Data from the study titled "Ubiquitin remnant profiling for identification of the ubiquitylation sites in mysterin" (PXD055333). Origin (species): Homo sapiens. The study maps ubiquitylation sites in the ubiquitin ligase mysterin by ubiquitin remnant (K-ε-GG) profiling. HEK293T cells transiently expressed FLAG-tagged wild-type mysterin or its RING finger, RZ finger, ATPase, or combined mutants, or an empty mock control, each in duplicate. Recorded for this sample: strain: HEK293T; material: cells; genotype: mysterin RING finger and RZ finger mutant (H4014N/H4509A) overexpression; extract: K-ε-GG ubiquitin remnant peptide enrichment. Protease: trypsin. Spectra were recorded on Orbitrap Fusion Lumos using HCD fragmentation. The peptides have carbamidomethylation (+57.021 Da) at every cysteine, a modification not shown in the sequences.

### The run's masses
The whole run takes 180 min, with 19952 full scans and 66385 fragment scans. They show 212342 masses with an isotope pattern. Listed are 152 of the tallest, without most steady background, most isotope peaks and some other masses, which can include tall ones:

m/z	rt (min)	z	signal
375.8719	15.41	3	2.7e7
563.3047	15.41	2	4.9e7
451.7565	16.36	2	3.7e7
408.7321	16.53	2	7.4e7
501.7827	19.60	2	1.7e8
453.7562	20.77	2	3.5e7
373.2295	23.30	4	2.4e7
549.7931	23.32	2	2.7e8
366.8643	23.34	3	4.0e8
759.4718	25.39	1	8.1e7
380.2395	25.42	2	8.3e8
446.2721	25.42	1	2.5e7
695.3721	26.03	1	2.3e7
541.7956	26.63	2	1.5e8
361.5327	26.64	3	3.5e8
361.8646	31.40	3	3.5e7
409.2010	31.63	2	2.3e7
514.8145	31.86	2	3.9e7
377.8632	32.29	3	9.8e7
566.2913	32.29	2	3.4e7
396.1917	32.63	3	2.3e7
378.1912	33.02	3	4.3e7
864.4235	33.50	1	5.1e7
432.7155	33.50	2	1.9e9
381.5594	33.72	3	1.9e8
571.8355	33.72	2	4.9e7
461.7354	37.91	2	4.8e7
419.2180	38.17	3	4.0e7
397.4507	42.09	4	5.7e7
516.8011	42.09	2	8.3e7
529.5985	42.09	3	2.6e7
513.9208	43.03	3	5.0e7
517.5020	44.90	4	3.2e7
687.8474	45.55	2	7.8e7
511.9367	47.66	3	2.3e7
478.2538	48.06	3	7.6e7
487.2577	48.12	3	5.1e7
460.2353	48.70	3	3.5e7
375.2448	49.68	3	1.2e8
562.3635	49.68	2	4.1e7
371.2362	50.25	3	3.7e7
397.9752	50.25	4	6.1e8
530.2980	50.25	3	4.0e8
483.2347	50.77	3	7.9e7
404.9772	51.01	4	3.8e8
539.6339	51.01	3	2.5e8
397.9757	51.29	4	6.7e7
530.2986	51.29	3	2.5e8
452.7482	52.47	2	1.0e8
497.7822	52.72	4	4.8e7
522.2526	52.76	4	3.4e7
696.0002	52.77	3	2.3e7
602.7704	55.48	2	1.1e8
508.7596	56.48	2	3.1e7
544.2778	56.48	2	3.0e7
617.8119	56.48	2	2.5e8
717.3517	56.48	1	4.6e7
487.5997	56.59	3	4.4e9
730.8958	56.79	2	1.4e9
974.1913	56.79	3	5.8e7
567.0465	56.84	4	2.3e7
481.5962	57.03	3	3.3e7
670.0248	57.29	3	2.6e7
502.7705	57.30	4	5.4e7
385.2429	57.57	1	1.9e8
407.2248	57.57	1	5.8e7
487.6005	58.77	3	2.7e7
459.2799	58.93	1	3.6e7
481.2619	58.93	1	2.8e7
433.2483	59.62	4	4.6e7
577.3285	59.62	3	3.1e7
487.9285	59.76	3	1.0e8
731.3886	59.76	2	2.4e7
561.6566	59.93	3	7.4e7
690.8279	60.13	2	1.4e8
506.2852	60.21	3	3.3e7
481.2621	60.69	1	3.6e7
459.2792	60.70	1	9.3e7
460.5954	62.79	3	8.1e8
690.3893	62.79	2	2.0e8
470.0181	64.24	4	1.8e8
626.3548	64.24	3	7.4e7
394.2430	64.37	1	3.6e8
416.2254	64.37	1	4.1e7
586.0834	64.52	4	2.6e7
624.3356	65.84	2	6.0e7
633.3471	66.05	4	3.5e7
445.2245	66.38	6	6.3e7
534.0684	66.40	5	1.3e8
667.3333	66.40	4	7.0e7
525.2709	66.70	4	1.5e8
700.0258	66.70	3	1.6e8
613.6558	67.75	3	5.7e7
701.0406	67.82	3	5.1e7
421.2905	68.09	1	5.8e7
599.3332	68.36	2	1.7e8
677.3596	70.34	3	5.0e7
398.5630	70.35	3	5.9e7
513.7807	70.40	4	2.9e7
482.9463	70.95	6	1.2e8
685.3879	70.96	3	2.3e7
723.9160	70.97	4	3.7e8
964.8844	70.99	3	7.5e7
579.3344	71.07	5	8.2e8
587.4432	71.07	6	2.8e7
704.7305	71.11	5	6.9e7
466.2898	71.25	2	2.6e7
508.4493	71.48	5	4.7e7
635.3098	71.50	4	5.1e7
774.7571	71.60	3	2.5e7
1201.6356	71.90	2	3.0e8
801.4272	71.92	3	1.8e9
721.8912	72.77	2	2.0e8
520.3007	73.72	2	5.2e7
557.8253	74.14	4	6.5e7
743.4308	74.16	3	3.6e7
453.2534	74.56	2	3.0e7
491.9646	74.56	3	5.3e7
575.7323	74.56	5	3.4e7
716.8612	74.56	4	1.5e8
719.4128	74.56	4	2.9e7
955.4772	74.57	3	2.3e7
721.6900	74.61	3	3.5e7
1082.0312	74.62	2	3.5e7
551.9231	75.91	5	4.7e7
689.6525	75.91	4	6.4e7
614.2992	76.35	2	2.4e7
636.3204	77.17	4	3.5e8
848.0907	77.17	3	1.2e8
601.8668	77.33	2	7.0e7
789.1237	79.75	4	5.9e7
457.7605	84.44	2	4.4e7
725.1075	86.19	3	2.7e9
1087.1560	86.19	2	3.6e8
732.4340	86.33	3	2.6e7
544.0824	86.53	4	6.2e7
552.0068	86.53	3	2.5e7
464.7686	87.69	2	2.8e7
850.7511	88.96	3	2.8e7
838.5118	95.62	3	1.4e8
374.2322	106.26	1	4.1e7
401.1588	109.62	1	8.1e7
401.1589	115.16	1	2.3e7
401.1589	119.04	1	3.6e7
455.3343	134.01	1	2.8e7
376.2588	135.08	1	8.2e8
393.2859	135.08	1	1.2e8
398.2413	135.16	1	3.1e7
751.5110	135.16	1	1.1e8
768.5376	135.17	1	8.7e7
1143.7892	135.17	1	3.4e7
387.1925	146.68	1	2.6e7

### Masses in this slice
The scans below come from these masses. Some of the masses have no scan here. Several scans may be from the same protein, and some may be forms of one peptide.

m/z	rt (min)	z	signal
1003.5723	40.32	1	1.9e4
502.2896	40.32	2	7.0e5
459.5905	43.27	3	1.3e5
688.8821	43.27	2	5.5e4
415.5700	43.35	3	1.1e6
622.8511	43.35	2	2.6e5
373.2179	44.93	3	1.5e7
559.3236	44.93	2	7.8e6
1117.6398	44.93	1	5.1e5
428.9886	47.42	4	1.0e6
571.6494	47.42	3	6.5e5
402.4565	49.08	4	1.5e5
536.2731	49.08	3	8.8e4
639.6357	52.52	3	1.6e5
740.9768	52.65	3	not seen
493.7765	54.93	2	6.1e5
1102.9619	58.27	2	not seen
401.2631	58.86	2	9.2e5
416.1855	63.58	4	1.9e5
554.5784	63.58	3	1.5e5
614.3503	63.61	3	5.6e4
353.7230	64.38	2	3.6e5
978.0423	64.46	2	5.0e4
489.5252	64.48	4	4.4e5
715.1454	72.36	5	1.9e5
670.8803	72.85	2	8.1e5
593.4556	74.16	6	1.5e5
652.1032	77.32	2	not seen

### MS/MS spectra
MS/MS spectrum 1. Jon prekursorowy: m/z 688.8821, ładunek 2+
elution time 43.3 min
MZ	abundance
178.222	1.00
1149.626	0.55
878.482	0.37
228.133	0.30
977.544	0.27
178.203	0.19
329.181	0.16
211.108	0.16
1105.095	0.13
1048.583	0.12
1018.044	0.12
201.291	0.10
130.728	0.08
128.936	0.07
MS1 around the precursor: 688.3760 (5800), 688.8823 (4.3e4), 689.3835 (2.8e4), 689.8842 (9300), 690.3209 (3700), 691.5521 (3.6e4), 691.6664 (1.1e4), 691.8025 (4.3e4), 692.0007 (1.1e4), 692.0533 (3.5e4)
Call: VQTAVTMGK(gg)VTK - moderate; or VQTAVTMGKVTK(gg) - very low
Protein: Charged multivesicular body protein 1b (CHMP1B, Q7LBR1)
Ion assignments for the leading candidate:
b2-NH3: 211.108
b2: 228.133
b3: 329.181
y7: 878.482
y8: 977.544
y9: 1048.583
y10: 1149.626

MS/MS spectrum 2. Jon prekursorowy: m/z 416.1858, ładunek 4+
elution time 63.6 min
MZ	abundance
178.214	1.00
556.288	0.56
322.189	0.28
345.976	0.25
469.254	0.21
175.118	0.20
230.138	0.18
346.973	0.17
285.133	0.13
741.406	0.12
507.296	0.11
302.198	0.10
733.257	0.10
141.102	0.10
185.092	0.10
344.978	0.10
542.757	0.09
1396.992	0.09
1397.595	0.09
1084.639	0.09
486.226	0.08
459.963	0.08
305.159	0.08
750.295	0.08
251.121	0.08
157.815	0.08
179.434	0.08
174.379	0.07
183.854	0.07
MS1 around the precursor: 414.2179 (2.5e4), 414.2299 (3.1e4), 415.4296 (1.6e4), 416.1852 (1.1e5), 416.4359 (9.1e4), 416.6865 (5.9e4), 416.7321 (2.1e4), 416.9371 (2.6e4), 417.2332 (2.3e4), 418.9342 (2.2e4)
Call: MFHDDSMK(gg)SFFR - high
Protein: Chromatin assembly factor 1 subunit B (CHAF1B, Q13112)
Ion assignments:
y1: 175.118
a2: 251.121
y2-NH3: 305.159
y2: 322.189
y3: 469.254
y4: 556.288
b6: 733.257

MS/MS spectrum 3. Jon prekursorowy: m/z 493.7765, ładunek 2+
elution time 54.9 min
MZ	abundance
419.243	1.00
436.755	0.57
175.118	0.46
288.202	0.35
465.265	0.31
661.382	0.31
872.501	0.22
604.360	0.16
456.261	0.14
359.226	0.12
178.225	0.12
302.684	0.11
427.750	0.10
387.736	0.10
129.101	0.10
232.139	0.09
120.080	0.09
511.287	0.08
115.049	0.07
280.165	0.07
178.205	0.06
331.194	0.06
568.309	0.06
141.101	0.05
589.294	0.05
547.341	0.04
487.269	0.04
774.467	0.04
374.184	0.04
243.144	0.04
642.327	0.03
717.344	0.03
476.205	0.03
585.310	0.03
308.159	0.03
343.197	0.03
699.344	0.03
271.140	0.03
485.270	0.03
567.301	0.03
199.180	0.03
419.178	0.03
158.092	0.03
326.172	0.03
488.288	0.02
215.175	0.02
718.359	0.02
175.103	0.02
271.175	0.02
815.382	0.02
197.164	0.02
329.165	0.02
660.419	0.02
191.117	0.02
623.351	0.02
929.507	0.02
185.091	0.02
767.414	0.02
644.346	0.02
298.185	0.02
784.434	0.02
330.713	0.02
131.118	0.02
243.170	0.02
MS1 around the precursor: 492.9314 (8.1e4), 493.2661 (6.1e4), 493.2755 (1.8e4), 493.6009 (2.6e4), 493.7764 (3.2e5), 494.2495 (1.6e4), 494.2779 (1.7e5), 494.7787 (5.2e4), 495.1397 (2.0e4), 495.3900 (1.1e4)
Call: (pyro)-QTLK(gg)MIR - very high
Protein: Large ribosomal subunit protein eL30 (RPL30, P62888)
Ion assignments:
y1-NH3: 158.092
y1: 175.118
a2: 185.091
y2-NH3: 271.175
y2: 288.202
b3-H2O: 308.159
b3: 326.172
y4++: 331.194
internal K(gg)M: 374.184
y5++: 387.736
y3: 419.243
internal LK(gg)M: 487.269
b4: 568.309
y4: 661.382
b5: 699.344
y5: 774.467

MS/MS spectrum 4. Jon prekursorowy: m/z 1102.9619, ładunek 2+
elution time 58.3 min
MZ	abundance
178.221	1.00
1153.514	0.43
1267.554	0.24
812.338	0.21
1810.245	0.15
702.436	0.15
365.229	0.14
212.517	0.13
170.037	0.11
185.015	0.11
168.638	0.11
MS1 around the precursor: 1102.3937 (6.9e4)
Call: ETMCSSK(gg)NPIMSQCFDR - low
Protein: Unconventional myosin-Ic (MYO1C, O00159), if the peptide is right
Ion assignments:
y6: 812.338
y9: 1153.514
y10: 1267.554

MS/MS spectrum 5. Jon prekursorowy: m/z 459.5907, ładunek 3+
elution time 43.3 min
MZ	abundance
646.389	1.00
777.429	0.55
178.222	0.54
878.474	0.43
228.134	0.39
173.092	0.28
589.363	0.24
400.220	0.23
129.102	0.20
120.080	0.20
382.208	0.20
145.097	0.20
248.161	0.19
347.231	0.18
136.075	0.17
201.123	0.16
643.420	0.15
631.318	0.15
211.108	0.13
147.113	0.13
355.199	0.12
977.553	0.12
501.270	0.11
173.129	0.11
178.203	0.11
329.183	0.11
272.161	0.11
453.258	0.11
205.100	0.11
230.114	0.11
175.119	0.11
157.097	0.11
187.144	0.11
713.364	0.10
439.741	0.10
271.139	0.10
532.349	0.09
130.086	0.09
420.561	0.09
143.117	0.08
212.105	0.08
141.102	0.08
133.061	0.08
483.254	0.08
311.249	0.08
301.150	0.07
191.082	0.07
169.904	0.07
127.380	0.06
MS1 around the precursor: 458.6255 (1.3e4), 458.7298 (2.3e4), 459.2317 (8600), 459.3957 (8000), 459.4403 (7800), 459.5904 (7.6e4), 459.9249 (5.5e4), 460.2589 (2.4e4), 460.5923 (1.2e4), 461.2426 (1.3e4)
Call: VQTAVTMGK(gg)VTK - very high
Protein: Charged multivesicular body protein 1b (CHMP1B, Q7LBR1)
Ion assignments:
y1-H2O: 129.102
y1-NH3: 130.086
internal TA-CO: 145.097
y1: 147.113
internal TA: 173.092
internal VT-CO: 173.129
internal VT: 201.123
b2-NH3: 211.108
internal QT-H2O: 212.105
b2: 228.134
internal QT: 230.114
y2: 248.161
internal TAV: 272.161
internal QTA: 301.150
b3: 329.183
y3: 347.231
b4-H2O: 382.208
b4: 400.220
y7++: 439.741
y4: 589.363
y5: 646.389
b7-H2O: 713.364
y6: 777.429
y7: 878.474
y8: 977.553

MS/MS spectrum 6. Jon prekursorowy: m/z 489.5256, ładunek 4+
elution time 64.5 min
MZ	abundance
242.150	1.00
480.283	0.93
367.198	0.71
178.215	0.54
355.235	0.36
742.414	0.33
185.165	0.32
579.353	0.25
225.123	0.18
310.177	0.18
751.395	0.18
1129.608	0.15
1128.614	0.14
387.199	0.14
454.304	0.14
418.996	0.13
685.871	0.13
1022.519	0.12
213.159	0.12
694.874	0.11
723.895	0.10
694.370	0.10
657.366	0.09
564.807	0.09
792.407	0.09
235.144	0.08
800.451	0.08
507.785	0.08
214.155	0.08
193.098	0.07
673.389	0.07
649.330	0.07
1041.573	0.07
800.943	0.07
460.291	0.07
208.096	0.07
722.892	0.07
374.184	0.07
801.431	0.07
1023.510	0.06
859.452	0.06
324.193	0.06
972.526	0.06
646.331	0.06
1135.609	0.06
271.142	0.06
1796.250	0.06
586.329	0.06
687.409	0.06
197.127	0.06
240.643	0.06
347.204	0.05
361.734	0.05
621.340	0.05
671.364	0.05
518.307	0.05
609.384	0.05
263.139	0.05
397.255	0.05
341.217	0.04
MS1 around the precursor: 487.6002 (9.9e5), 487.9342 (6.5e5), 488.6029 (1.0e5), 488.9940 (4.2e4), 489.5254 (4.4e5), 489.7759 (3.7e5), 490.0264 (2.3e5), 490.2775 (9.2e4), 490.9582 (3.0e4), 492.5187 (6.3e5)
Call: LQLVMK(gg)SGK(gg)YVLGYK - high
Protein: Large ribosomal subunit protein eL30 (RPL30, P62888)
Ion assignments:
internal LV-CO: 185.165
internal LV: 213.159
a2: 214.155
b2-NH3: 225.123
internal YV-CO: 235.144
y4++: 240.643
b2: 242.150
internal YV: 263.139
y2: 310.177
internal QLV: 341.217
b3: 355.235
y3: 367.198
internal MK(gg): 374.184
internal K(gg)SG: 387.199
b4: 454.304
y4: 480.283
y9++: 564.807
y5: 579.353
y10++: 685.871
y6: 742.414
y11++: 751.395
y8: 1041.573
y9: 1128.614
y9 M+1: 1129.608

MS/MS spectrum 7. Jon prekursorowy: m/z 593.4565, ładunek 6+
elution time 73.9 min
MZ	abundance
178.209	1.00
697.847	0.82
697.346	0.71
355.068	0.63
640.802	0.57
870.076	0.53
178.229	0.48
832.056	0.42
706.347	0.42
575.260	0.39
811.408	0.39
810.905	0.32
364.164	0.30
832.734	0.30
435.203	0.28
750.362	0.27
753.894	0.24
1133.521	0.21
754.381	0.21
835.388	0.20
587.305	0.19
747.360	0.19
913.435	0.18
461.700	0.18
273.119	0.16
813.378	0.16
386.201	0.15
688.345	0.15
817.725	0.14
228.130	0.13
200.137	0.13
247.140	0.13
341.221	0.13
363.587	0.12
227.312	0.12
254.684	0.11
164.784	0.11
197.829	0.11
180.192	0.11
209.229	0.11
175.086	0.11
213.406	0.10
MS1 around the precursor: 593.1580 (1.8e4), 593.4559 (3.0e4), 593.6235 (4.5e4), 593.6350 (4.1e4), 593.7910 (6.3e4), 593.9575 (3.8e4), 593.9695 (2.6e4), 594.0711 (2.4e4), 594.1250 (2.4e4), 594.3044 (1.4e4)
Call: KSEIEYYAMLAK(gg)TGVHHYSGNNIELGTACGK - high
Protein: Large ribosomal subunit protein eL30 (RPL30, P62888)
Ion assignments:
y3: 364.164
y4: 435.203
y6-H2O: 575.260
b5: 587.305
y7-H2O: 688.345
y7: 706.347
b6: 750.362
b21+++: 832.056
y8: 835.388
b22+++: 870.076
b7: 913.435

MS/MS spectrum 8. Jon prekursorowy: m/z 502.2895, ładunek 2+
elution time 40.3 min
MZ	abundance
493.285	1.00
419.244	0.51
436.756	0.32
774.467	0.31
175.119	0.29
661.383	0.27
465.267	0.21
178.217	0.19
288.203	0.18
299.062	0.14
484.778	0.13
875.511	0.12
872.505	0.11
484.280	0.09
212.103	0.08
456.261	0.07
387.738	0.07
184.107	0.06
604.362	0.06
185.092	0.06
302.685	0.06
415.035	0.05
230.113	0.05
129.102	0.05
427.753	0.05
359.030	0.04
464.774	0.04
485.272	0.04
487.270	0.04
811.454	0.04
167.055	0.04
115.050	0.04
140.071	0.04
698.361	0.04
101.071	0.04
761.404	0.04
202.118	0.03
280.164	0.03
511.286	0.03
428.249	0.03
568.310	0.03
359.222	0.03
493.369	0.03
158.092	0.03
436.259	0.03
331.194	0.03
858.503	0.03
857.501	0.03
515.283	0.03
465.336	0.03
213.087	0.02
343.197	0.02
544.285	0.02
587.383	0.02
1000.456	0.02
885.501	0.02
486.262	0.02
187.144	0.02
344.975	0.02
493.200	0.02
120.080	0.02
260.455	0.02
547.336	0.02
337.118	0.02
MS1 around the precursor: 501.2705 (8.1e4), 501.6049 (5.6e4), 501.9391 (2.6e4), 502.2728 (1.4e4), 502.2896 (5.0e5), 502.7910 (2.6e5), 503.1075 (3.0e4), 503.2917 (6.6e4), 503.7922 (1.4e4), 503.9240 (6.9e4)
Compared with scan 3, the neutral mass is about 17.03 Da heavier. The peaks in common include that scan's y1, y2, y3, y4, y4++, y5 and y5++. Moved by the same mass: that scan's b3 to 343.197.
Call: QTLK(gg)MIR - very high
Protein: Large ribosomal subunit protein eL30 (RPL30, P62888)
Ion assignments:
a1: 101.071
y1-NH3: 158.092
y1: 175.119
a2: 202.118
b2-H2O: 212.103
b2-NH3: 213.087
b2: 230.113
y2: 288.203
y4++: 331.194
b3: 343.197
y5++: 387.738
y3: 419.244
internal LK(gg)M: 487.270
precursor-H2O++: 493.285
b4-NH3: 568.310
y4: 661.383
b5-H2O: 698.361
y5: 774.467
b6-H2O: 811.454
y6-H2O: 857.501
y6-H2O M+1: 858.503
y6: 875.511

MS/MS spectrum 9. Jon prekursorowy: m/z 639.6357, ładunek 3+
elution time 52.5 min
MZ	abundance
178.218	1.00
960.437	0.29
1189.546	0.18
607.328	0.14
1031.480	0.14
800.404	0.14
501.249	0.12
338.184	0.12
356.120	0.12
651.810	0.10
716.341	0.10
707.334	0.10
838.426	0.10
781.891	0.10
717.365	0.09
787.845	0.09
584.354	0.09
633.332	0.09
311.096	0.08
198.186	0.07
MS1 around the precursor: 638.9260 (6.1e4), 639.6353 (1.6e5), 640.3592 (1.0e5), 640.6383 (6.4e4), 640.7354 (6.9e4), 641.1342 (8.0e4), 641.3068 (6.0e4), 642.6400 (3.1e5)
Call: SGNNIELGTACGK(gg)YYR - very high
Protein: Large ribosomal subunit protein eL30 (RPL30, P62888)
Ion assignments:
y2: 338.184
b4-NH3: 356.120
y3: 501.249
y10++: 651.810
y11-H2O++: 707.334
y11++: 716.341
y5: 800.404
y6: 960.437
y7: 1031.480
y9: 1189.546

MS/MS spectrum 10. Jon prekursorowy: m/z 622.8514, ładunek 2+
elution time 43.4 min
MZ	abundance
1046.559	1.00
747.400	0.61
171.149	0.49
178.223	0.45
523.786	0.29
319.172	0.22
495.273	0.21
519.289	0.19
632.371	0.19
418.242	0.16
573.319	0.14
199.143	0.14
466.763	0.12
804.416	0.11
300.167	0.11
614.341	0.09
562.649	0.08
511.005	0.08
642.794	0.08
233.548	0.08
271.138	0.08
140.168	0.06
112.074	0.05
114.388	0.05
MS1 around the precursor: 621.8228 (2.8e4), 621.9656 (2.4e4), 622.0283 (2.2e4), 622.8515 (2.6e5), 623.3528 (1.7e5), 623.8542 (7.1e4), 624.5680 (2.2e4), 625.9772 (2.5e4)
Call: VVGK(gg)DLTVSGR - very high
Protein: EKC/KEOPS complex subunit LAGE3 (LAGE3, Q14657)
Ion assignments:
a2: 171.149
b2: 199.143
internal GK(gg): 300.167
y3: 319.172
y4: 418.242
y8++: 495.273
y5: 519.289
y9++: 523.786
y10++: 573.319
precursor-NH3++: 614.341
y6: 632.371
y7: 747.400
y9: 1046.559

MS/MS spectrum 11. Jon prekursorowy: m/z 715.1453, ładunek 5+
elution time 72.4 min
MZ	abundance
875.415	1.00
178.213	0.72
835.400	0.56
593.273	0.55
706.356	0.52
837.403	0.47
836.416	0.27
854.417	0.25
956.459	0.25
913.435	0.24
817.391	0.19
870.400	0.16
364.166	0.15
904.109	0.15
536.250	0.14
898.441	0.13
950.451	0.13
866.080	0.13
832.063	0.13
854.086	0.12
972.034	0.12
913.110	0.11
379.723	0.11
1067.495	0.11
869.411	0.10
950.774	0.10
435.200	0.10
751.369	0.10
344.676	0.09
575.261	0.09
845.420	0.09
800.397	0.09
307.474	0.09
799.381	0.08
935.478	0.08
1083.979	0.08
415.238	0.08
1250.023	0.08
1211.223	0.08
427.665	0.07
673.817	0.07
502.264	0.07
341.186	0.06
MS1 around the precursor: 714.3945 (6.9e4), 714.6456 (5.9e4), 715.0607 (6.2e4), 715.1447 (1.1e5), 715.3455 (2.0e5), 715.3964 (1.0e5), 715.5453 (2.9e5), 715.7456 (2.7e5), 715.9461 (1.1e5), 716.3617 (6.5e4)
Compared with scan 7, this peptide measures about 15.99 Da heavier. The peaks in common include scan 7's b7, y3, y4, y7 and y8. Moved by the same mass, divided by the ion's charge: that scan's b21+++ to 837.403, b22+++ to 875.415.
Call: KSEIEYYAM(ox)LAK(gg)TGVHHYSGNNIELGTACGK - moderate; or K(gg)SEIEYYAM(ox)LAKTGVHHYSGNNIELGTACGK - very low
Protein: Large ribosomal subunit protein eL30 (RPL30, P62888)
Ion assignments for the leading candidate:
y7-H2O++: 344.676
y3: 364.166
y4: 435.200
y5: 536.250
y6-H2O: 575.261
y6: 593.273
y7: 706.356
b18+++: 751.369
b20+++: 799.381
y8-H2O: 817.391
y8: 835.400
b21+++: 837.403
y16-H2O++: 870.400
b22+++: 875.415
b23+++: 913.110
b7: 913.435

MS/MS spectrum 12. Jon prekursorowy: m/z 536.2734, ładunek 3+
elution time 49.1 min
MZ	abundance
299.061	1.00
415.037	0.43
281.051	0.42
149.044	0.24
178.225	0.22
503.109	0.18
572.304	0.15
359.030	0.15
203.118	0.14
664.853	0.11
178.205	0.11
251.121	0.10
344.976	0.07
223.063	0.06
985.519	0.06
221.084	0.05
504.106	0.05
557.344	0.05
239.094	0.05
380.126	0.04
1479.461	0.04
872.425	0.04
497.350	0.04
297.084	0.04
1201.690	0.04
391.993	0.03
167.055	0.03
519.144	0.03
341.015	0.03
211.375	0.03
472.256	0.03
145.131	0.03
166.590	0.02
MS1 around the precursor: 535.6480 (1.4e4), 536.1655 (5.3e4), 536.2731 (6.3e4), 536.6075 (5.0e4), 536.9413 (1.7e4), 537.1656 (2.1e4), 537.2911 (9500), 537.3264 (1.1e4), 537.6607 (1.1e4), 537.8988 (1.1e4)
Call: FMTK(gg)IYHPNVDK - high
Protein: Ubiquitin-conjugating enzyme E2 N (UBE2N, P61088) (or a close relative)
Ion assignments:
a2: 251.121
y5: 572.304
y10++: 664.853
y7: 872.425
y8: 985.519

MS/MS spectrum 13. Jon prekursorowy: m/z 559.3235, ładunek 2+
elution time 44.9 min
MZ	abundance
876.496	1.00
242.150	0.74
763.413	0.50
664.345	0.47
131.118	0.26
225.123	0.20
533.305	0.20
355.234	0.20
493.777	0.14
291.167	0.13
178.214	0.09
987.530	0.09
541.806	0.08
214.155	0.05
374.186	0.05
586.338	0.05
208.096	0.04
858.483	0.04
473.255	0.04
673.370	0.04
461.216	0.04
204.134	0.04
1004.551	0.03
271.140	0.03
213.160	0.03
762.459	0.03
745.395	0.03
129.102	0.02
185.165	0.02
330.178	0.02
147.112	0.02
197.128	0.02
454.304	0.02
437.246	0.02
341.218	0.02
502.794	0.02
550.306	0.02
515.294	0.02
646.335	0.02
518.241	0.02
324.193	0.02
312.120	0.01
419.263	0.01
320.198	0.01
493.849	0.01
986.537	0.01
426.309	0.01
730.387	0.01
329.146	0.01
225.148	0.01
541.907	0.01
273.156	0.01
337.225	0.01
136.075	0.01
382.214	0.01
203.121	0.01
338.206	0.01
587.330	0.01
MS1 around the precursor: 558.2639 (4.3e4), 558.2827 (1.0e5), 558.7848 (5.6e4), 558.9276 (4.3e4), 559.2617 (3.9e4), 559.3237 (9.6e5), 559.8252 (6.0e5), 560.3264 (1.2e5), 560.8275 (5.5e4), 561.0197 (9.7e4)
Compared with scan 6, the neutral mass is about 837.44 Da lighter. Shared peaks include that scan's b2, b3 and b4. Shifted by that mass: scan 6's y8 to 204.134 (y2 here), y9 to 291.167 (y3 here).
Call: LQLVMK(gg)SGK - very high
Protein: Large ribosomal subunit protein eL30 (RPL30, P62888)
Ion assignments:
y1-H2O: 129.102
y1: 147.112
internal LV-CO: 185.165
y2: 204.134
internal LV: 213.160
a2: 214.155
b2-NH3: 225.123
b2: 242.150
y3-H2O: 273.156
y3: 291.167
internal K(gg)S: 330.178
b3-H2O: 337.225
b3-NH3: 338.206
internal QLV: 341.218
b3: 355.234
internal MK(gg): 374.186
y6++: 382.214
a4: 426.309
b4: 454.304
internal MK(gg)S: 461.216
internal VMK(gg): 473.255
y8-H2O++: 493.777
y4-H2O: 515.294
internal MK(gg)SG: 518.241
y4: 533.305
internal LVMK(gg): 586.338
y5-H2O: 646.335
y5: 664.345
y6-H2O: 745.395
y6: 763.413
y7-H2O: 858.483
y7: 876.496
y8-H2O: 986.537
y8-NH3: 987.530
y8: 1004.551

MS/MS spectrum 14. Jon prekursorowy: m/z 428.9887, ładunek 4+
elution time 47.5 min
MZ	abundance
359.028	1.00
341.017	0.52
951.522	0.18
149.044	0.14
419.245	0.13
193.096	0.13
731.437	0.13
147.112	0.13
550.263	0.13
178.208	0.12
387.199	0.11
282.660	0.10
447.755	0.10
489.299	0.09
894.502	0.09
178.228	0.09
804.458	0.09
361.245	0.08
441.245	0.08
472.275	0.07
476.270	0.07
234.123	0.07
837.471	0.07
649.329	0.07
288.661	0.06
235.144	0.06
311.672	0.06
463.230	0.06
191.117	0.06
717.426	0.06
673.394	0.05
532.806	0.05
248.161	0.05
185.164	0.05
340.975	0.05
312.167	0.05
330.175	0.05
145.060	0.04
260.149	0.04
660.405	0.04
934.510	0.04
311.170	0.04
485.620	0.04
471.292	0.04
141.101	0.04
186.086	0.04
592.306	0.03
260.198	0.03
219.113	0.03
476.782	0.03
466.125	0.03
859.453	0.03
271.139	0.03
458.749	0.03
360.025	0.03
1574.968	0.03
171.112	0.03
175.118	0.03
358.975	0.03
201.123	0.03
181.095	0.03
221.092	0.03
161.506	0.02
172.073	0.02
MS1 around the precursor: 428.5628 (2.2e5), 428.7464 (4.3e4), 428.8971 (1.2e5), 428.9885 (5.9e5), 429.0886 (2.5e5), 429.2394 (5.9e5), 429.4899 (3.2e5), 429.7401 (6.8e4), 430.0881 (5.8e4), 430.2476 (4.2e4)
Call: SGK(gg)YVLGYK(gg)QTLK - high
Protein: Large ribosomal subunit protein eL30 (RPL30, P62888)
Ion assignments:
b2: 145.060
y1: 147.112
y2: 260.198
y3: 361.245
b3: 387.199
y6++: 447.755
internal GK(gg)Y: 463.230
y4-H2O: 471.292
y4-NH3: 472.275
y7++: 476.270
y4: 489.299
y8++: 532.806
b4: 550.263
b5: 649.329
y5: 731.437
y12-H2O++: 804.458
y6: 894.502
y7-NH3: 934.510
y7: 951.522

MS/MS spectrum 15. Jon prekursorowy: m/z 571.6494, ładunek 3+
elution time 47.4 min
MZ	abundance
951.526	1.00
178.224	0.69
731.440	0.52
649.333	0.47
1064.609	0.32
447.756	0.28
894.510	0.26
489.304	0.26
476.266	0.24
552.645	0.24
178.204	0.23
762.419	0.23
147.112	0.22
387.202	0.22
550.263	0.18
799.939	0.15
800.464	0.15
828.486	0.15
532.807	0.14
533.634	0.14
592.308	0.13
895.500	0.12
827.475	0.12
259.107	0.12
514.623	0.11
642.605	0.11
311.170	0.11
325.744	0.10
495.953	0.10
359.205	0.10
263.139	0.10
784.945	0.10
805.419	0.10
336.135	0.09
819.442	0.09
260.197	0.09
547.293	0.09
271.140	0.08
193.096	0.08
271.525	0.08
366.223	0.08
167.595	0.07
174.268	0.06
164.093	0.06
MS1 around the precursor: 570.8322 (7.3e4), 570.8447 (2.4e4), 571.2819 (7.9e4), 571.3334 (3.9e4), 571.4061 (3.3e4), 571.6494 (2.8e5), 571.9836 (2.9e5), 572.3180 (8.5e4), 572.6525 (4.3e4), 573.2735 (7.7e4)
The same neutral mass as scan 14, in a different charge state and at about the same time. Shared peaks include that scan's y2, y4, y5, y6, y6++, y7, y7++ and y8++.
Call: SGK(gg)YVLGYK(gg)QTLK - high
Protein: Large ribosomal subunit protein eL30 (RPL30, P62888)
Ion assignments:
y1: 147.112
y2: 260.197
internal YV: 263.139
a3: 359.205
y5++: 366.223
b3: 387.202
y6++: 447.756
y7++: 476.266
y4: 489.304
y8++: 532.807
b4: 550.263
b5: 649.333
y5: 731.440
b6: 762.419
y11++: 784.945
b7: 819.442
y6: 894.510
y7: 951.526
y8: 1064.609

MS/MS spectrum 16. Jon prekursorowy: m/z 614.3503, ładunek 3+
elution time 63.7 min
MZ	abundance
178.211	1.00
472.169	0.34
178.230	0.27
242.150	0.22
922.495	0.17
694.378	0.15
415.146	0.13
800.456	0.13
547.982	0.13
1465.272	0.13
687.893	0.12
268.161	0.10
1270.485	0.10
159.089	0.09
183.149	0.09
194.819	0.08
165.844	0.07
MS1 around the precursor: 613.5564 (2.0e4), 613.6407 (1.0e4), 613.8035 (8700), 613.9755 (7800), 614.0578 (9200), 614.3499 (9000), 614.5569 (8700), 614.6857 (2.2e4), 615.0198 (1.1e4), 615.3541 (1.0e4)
Call: LQLVMK(gg)SGKYVLGYK - low; or LQLVMKSGK(gg)YVLGYK - very low
Protein: Large ribosomal subunit protein eL30 (RPL30, P62888), if the peptide is right
Ion assignments for the leading candidate:
b2: 242.150
y11++: 694.378
y13++: 800.456

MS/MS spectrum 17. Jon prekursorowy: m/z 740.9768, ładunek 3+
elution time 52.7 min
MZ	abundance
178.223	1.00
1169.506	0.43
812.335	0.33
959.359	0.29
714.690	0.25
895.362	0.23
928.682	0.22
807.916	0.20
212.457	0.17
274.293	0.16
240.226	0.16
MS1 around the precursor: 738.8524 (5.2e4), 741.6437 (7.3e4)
Call: ETMCSSK(gg)NPIM(ox)SQCFDR - low
Protein: Unconventional myosin-Ic (MYO1C, O00159), if the peptide is right
Ion assignments:
y6: 812.335
y7: 959.359
y9: 1169.506

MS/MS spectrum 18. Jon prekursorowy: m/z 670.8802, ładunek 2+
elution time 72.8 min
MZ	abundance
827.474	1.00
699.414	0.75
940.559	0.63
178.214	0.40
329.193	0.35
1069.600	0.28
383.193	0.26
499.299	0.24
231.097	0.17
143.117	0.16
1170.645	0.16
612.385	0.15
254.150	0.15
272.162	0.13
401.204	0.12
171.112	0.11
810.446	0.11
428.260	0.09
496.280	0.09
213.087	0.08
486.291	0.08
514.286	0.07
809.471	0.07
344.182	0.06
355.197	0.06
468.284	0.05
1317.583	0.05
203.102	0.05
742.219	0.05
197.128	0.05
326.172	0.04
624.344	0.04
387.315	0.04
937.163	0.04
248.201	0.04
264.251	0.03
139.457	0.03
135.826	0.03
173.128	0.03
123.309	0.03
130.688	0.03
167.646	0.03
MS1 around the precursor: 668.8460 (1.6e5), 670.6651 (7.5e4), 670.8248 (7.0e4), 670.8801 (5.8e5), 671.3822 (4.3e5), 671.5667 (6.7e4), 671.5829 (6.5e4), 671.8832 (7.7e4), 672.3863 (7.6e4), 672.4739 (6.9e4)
Call: GLTELQSLAVGPR - very high
Protein: Chitobiosyldiphosphodolichol beta-mannosyltransferase (ALG1, Q9BT22)
Ion assignments:
a2: 143.117
b2: 171.112
internal TE-CO: 203.102
internal TE-H2O: 213.087
internal TE: 231.097
b3-H2O: 254.150
b3: 272.162
internal LTE-H2O: 326.172
y3: 329.193
internal LTE: 344.182
b4-H2O: 383.193
b4: 401.204
y4: 428.260
a5: 486.291
b5-H2O: 496.280
y5: 499.299
b5: 514.286
y6: 612.385
b6-H2O: 624.344
y7: 699.414
y8-H2O: 809.471
y8-NH3: 810.446
y8: 827.474
y9: 940.559
b11: 1069.600
y11: 1170.645

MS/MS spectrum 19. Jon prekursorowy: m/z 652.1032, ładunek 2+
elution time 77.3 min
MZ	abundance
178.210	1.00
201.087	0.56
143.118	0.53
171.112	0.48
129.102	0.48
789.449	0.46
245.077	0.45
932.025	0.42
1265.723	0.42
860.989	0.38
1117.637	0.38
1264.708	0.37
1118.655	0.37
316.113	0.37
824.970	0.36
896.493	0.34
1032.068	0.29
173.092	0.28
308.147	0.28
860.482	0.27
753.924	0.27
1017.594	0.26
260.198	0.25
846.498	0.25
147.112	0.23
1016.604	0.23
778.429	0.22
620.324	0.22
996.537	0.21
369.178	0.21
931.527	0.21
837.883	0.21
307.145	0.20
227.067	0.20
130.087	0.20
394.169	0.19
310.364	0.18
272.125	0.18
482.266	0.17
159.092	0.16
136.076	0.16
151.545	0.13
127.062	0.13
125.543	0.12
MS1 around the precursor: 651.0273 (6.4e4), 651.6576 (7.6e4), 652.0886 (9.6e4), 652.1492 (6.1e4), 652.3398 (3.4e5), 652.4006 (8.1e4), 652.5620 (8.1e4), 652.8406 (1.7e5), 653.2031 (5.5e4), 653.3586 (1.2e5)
Call: unidentified

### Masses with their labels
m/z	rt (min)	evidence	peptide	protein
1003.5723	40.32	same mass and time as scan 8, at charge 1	QTLK(gg)MIR	RPL30
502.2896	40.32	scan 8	QTLK(gg)MIR	RPL30
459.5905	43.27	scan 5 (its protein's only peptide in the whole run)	VQTAVTMGK(gg)VTK	CHMP1B (rests on one peptide)
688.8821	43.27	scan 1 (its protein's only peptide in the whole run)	VQTAVTMGK(gg)VTK (site uncertain)	CHMP1B (rests on one peptide)
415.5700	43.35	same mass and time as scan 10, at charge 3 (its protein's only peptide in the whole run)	VVGK(gg)DLTVSGR	LAGE3 (rests on one peptide)
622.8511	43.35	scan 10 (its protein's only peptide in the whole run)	VVGK(gg)DLTVSGR	LAGE3 (rests on one peptide)
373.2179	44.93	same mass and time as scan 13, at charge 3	LQLVMK(gg)SGK	RPL30
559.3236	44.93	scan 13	LQLVMK(gg)SGK	RPL30
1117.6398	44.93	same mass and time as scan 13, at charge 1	LQLVMK(gg)SGK	RPL30
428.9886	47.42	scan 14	SGK(gg)YVLGYK(gg)QTLK	RPL30
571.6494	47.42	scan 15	SGK(gg)YVLGYK(gg)QTLK	RPL30
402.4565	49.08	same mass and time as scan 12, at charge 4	FMTK(gg)IYHPNVDK	UBE2N (or a close relative)
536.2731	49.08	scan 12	FMTK(gg)IYHPNVDK	UBE2N (or a close relative)
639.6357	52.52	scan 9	SGNNIELGTACGK(gg)YYR	RPL30
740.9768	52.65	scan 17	ETMCSSK(gg)NPIM(ox)SQCFDR (uncertain)	MYO1C, if the peptide is right
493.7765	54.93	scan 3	(pyro)-QTLK(gg)MIR	RPL30
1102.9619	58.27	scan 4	ETMCSSK(gg)NPIMSQCFDR (uncertain)	MYO1C, if the peptide is right
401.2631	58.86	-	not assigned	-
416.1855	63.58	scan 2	MFHDDSMK(gg)SFFR	CHAF1B
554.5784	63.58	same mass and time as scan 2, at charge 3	MFHDDSMK(gg)SFFR	CHAF1B
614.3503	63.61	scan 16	LQLVMK(gg)SGKYVLGYK (uncertain)	RPL30, if the peptide is right
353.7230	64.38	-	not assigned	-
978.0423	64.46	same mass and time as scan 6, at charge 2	LQLVMK(gg)SGK(gg)YVLGYK	RPL30
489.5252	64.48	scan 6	LQLVMK(gg)SGK(gg)YVLGYK	RPL30
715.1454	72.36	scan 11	KSEIEYYAM(ox)LAK(gg)TGVHHYSGNNIELGTACGK (site uncertain)	RPL30
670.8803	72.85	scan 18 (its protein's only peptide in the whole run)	GLTELQSLAVGPR	ALG1 (rests on one peptide)
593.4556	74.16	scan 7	KSEIEYYAMLAK(gg)TGVHHYSGNNIELGTACGK	RPL30
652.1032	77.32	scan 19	not assigned	-

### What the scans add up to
- Scans 3, 6, 7, 8, 9, 11, 13, 14 and 15: 6 peptides of Large ribosomal subunit protein eL30 (RPL30, P62888). These scans cover residues 18-39 and 57-90 of its 115 residues. Scan 16 may belong here too.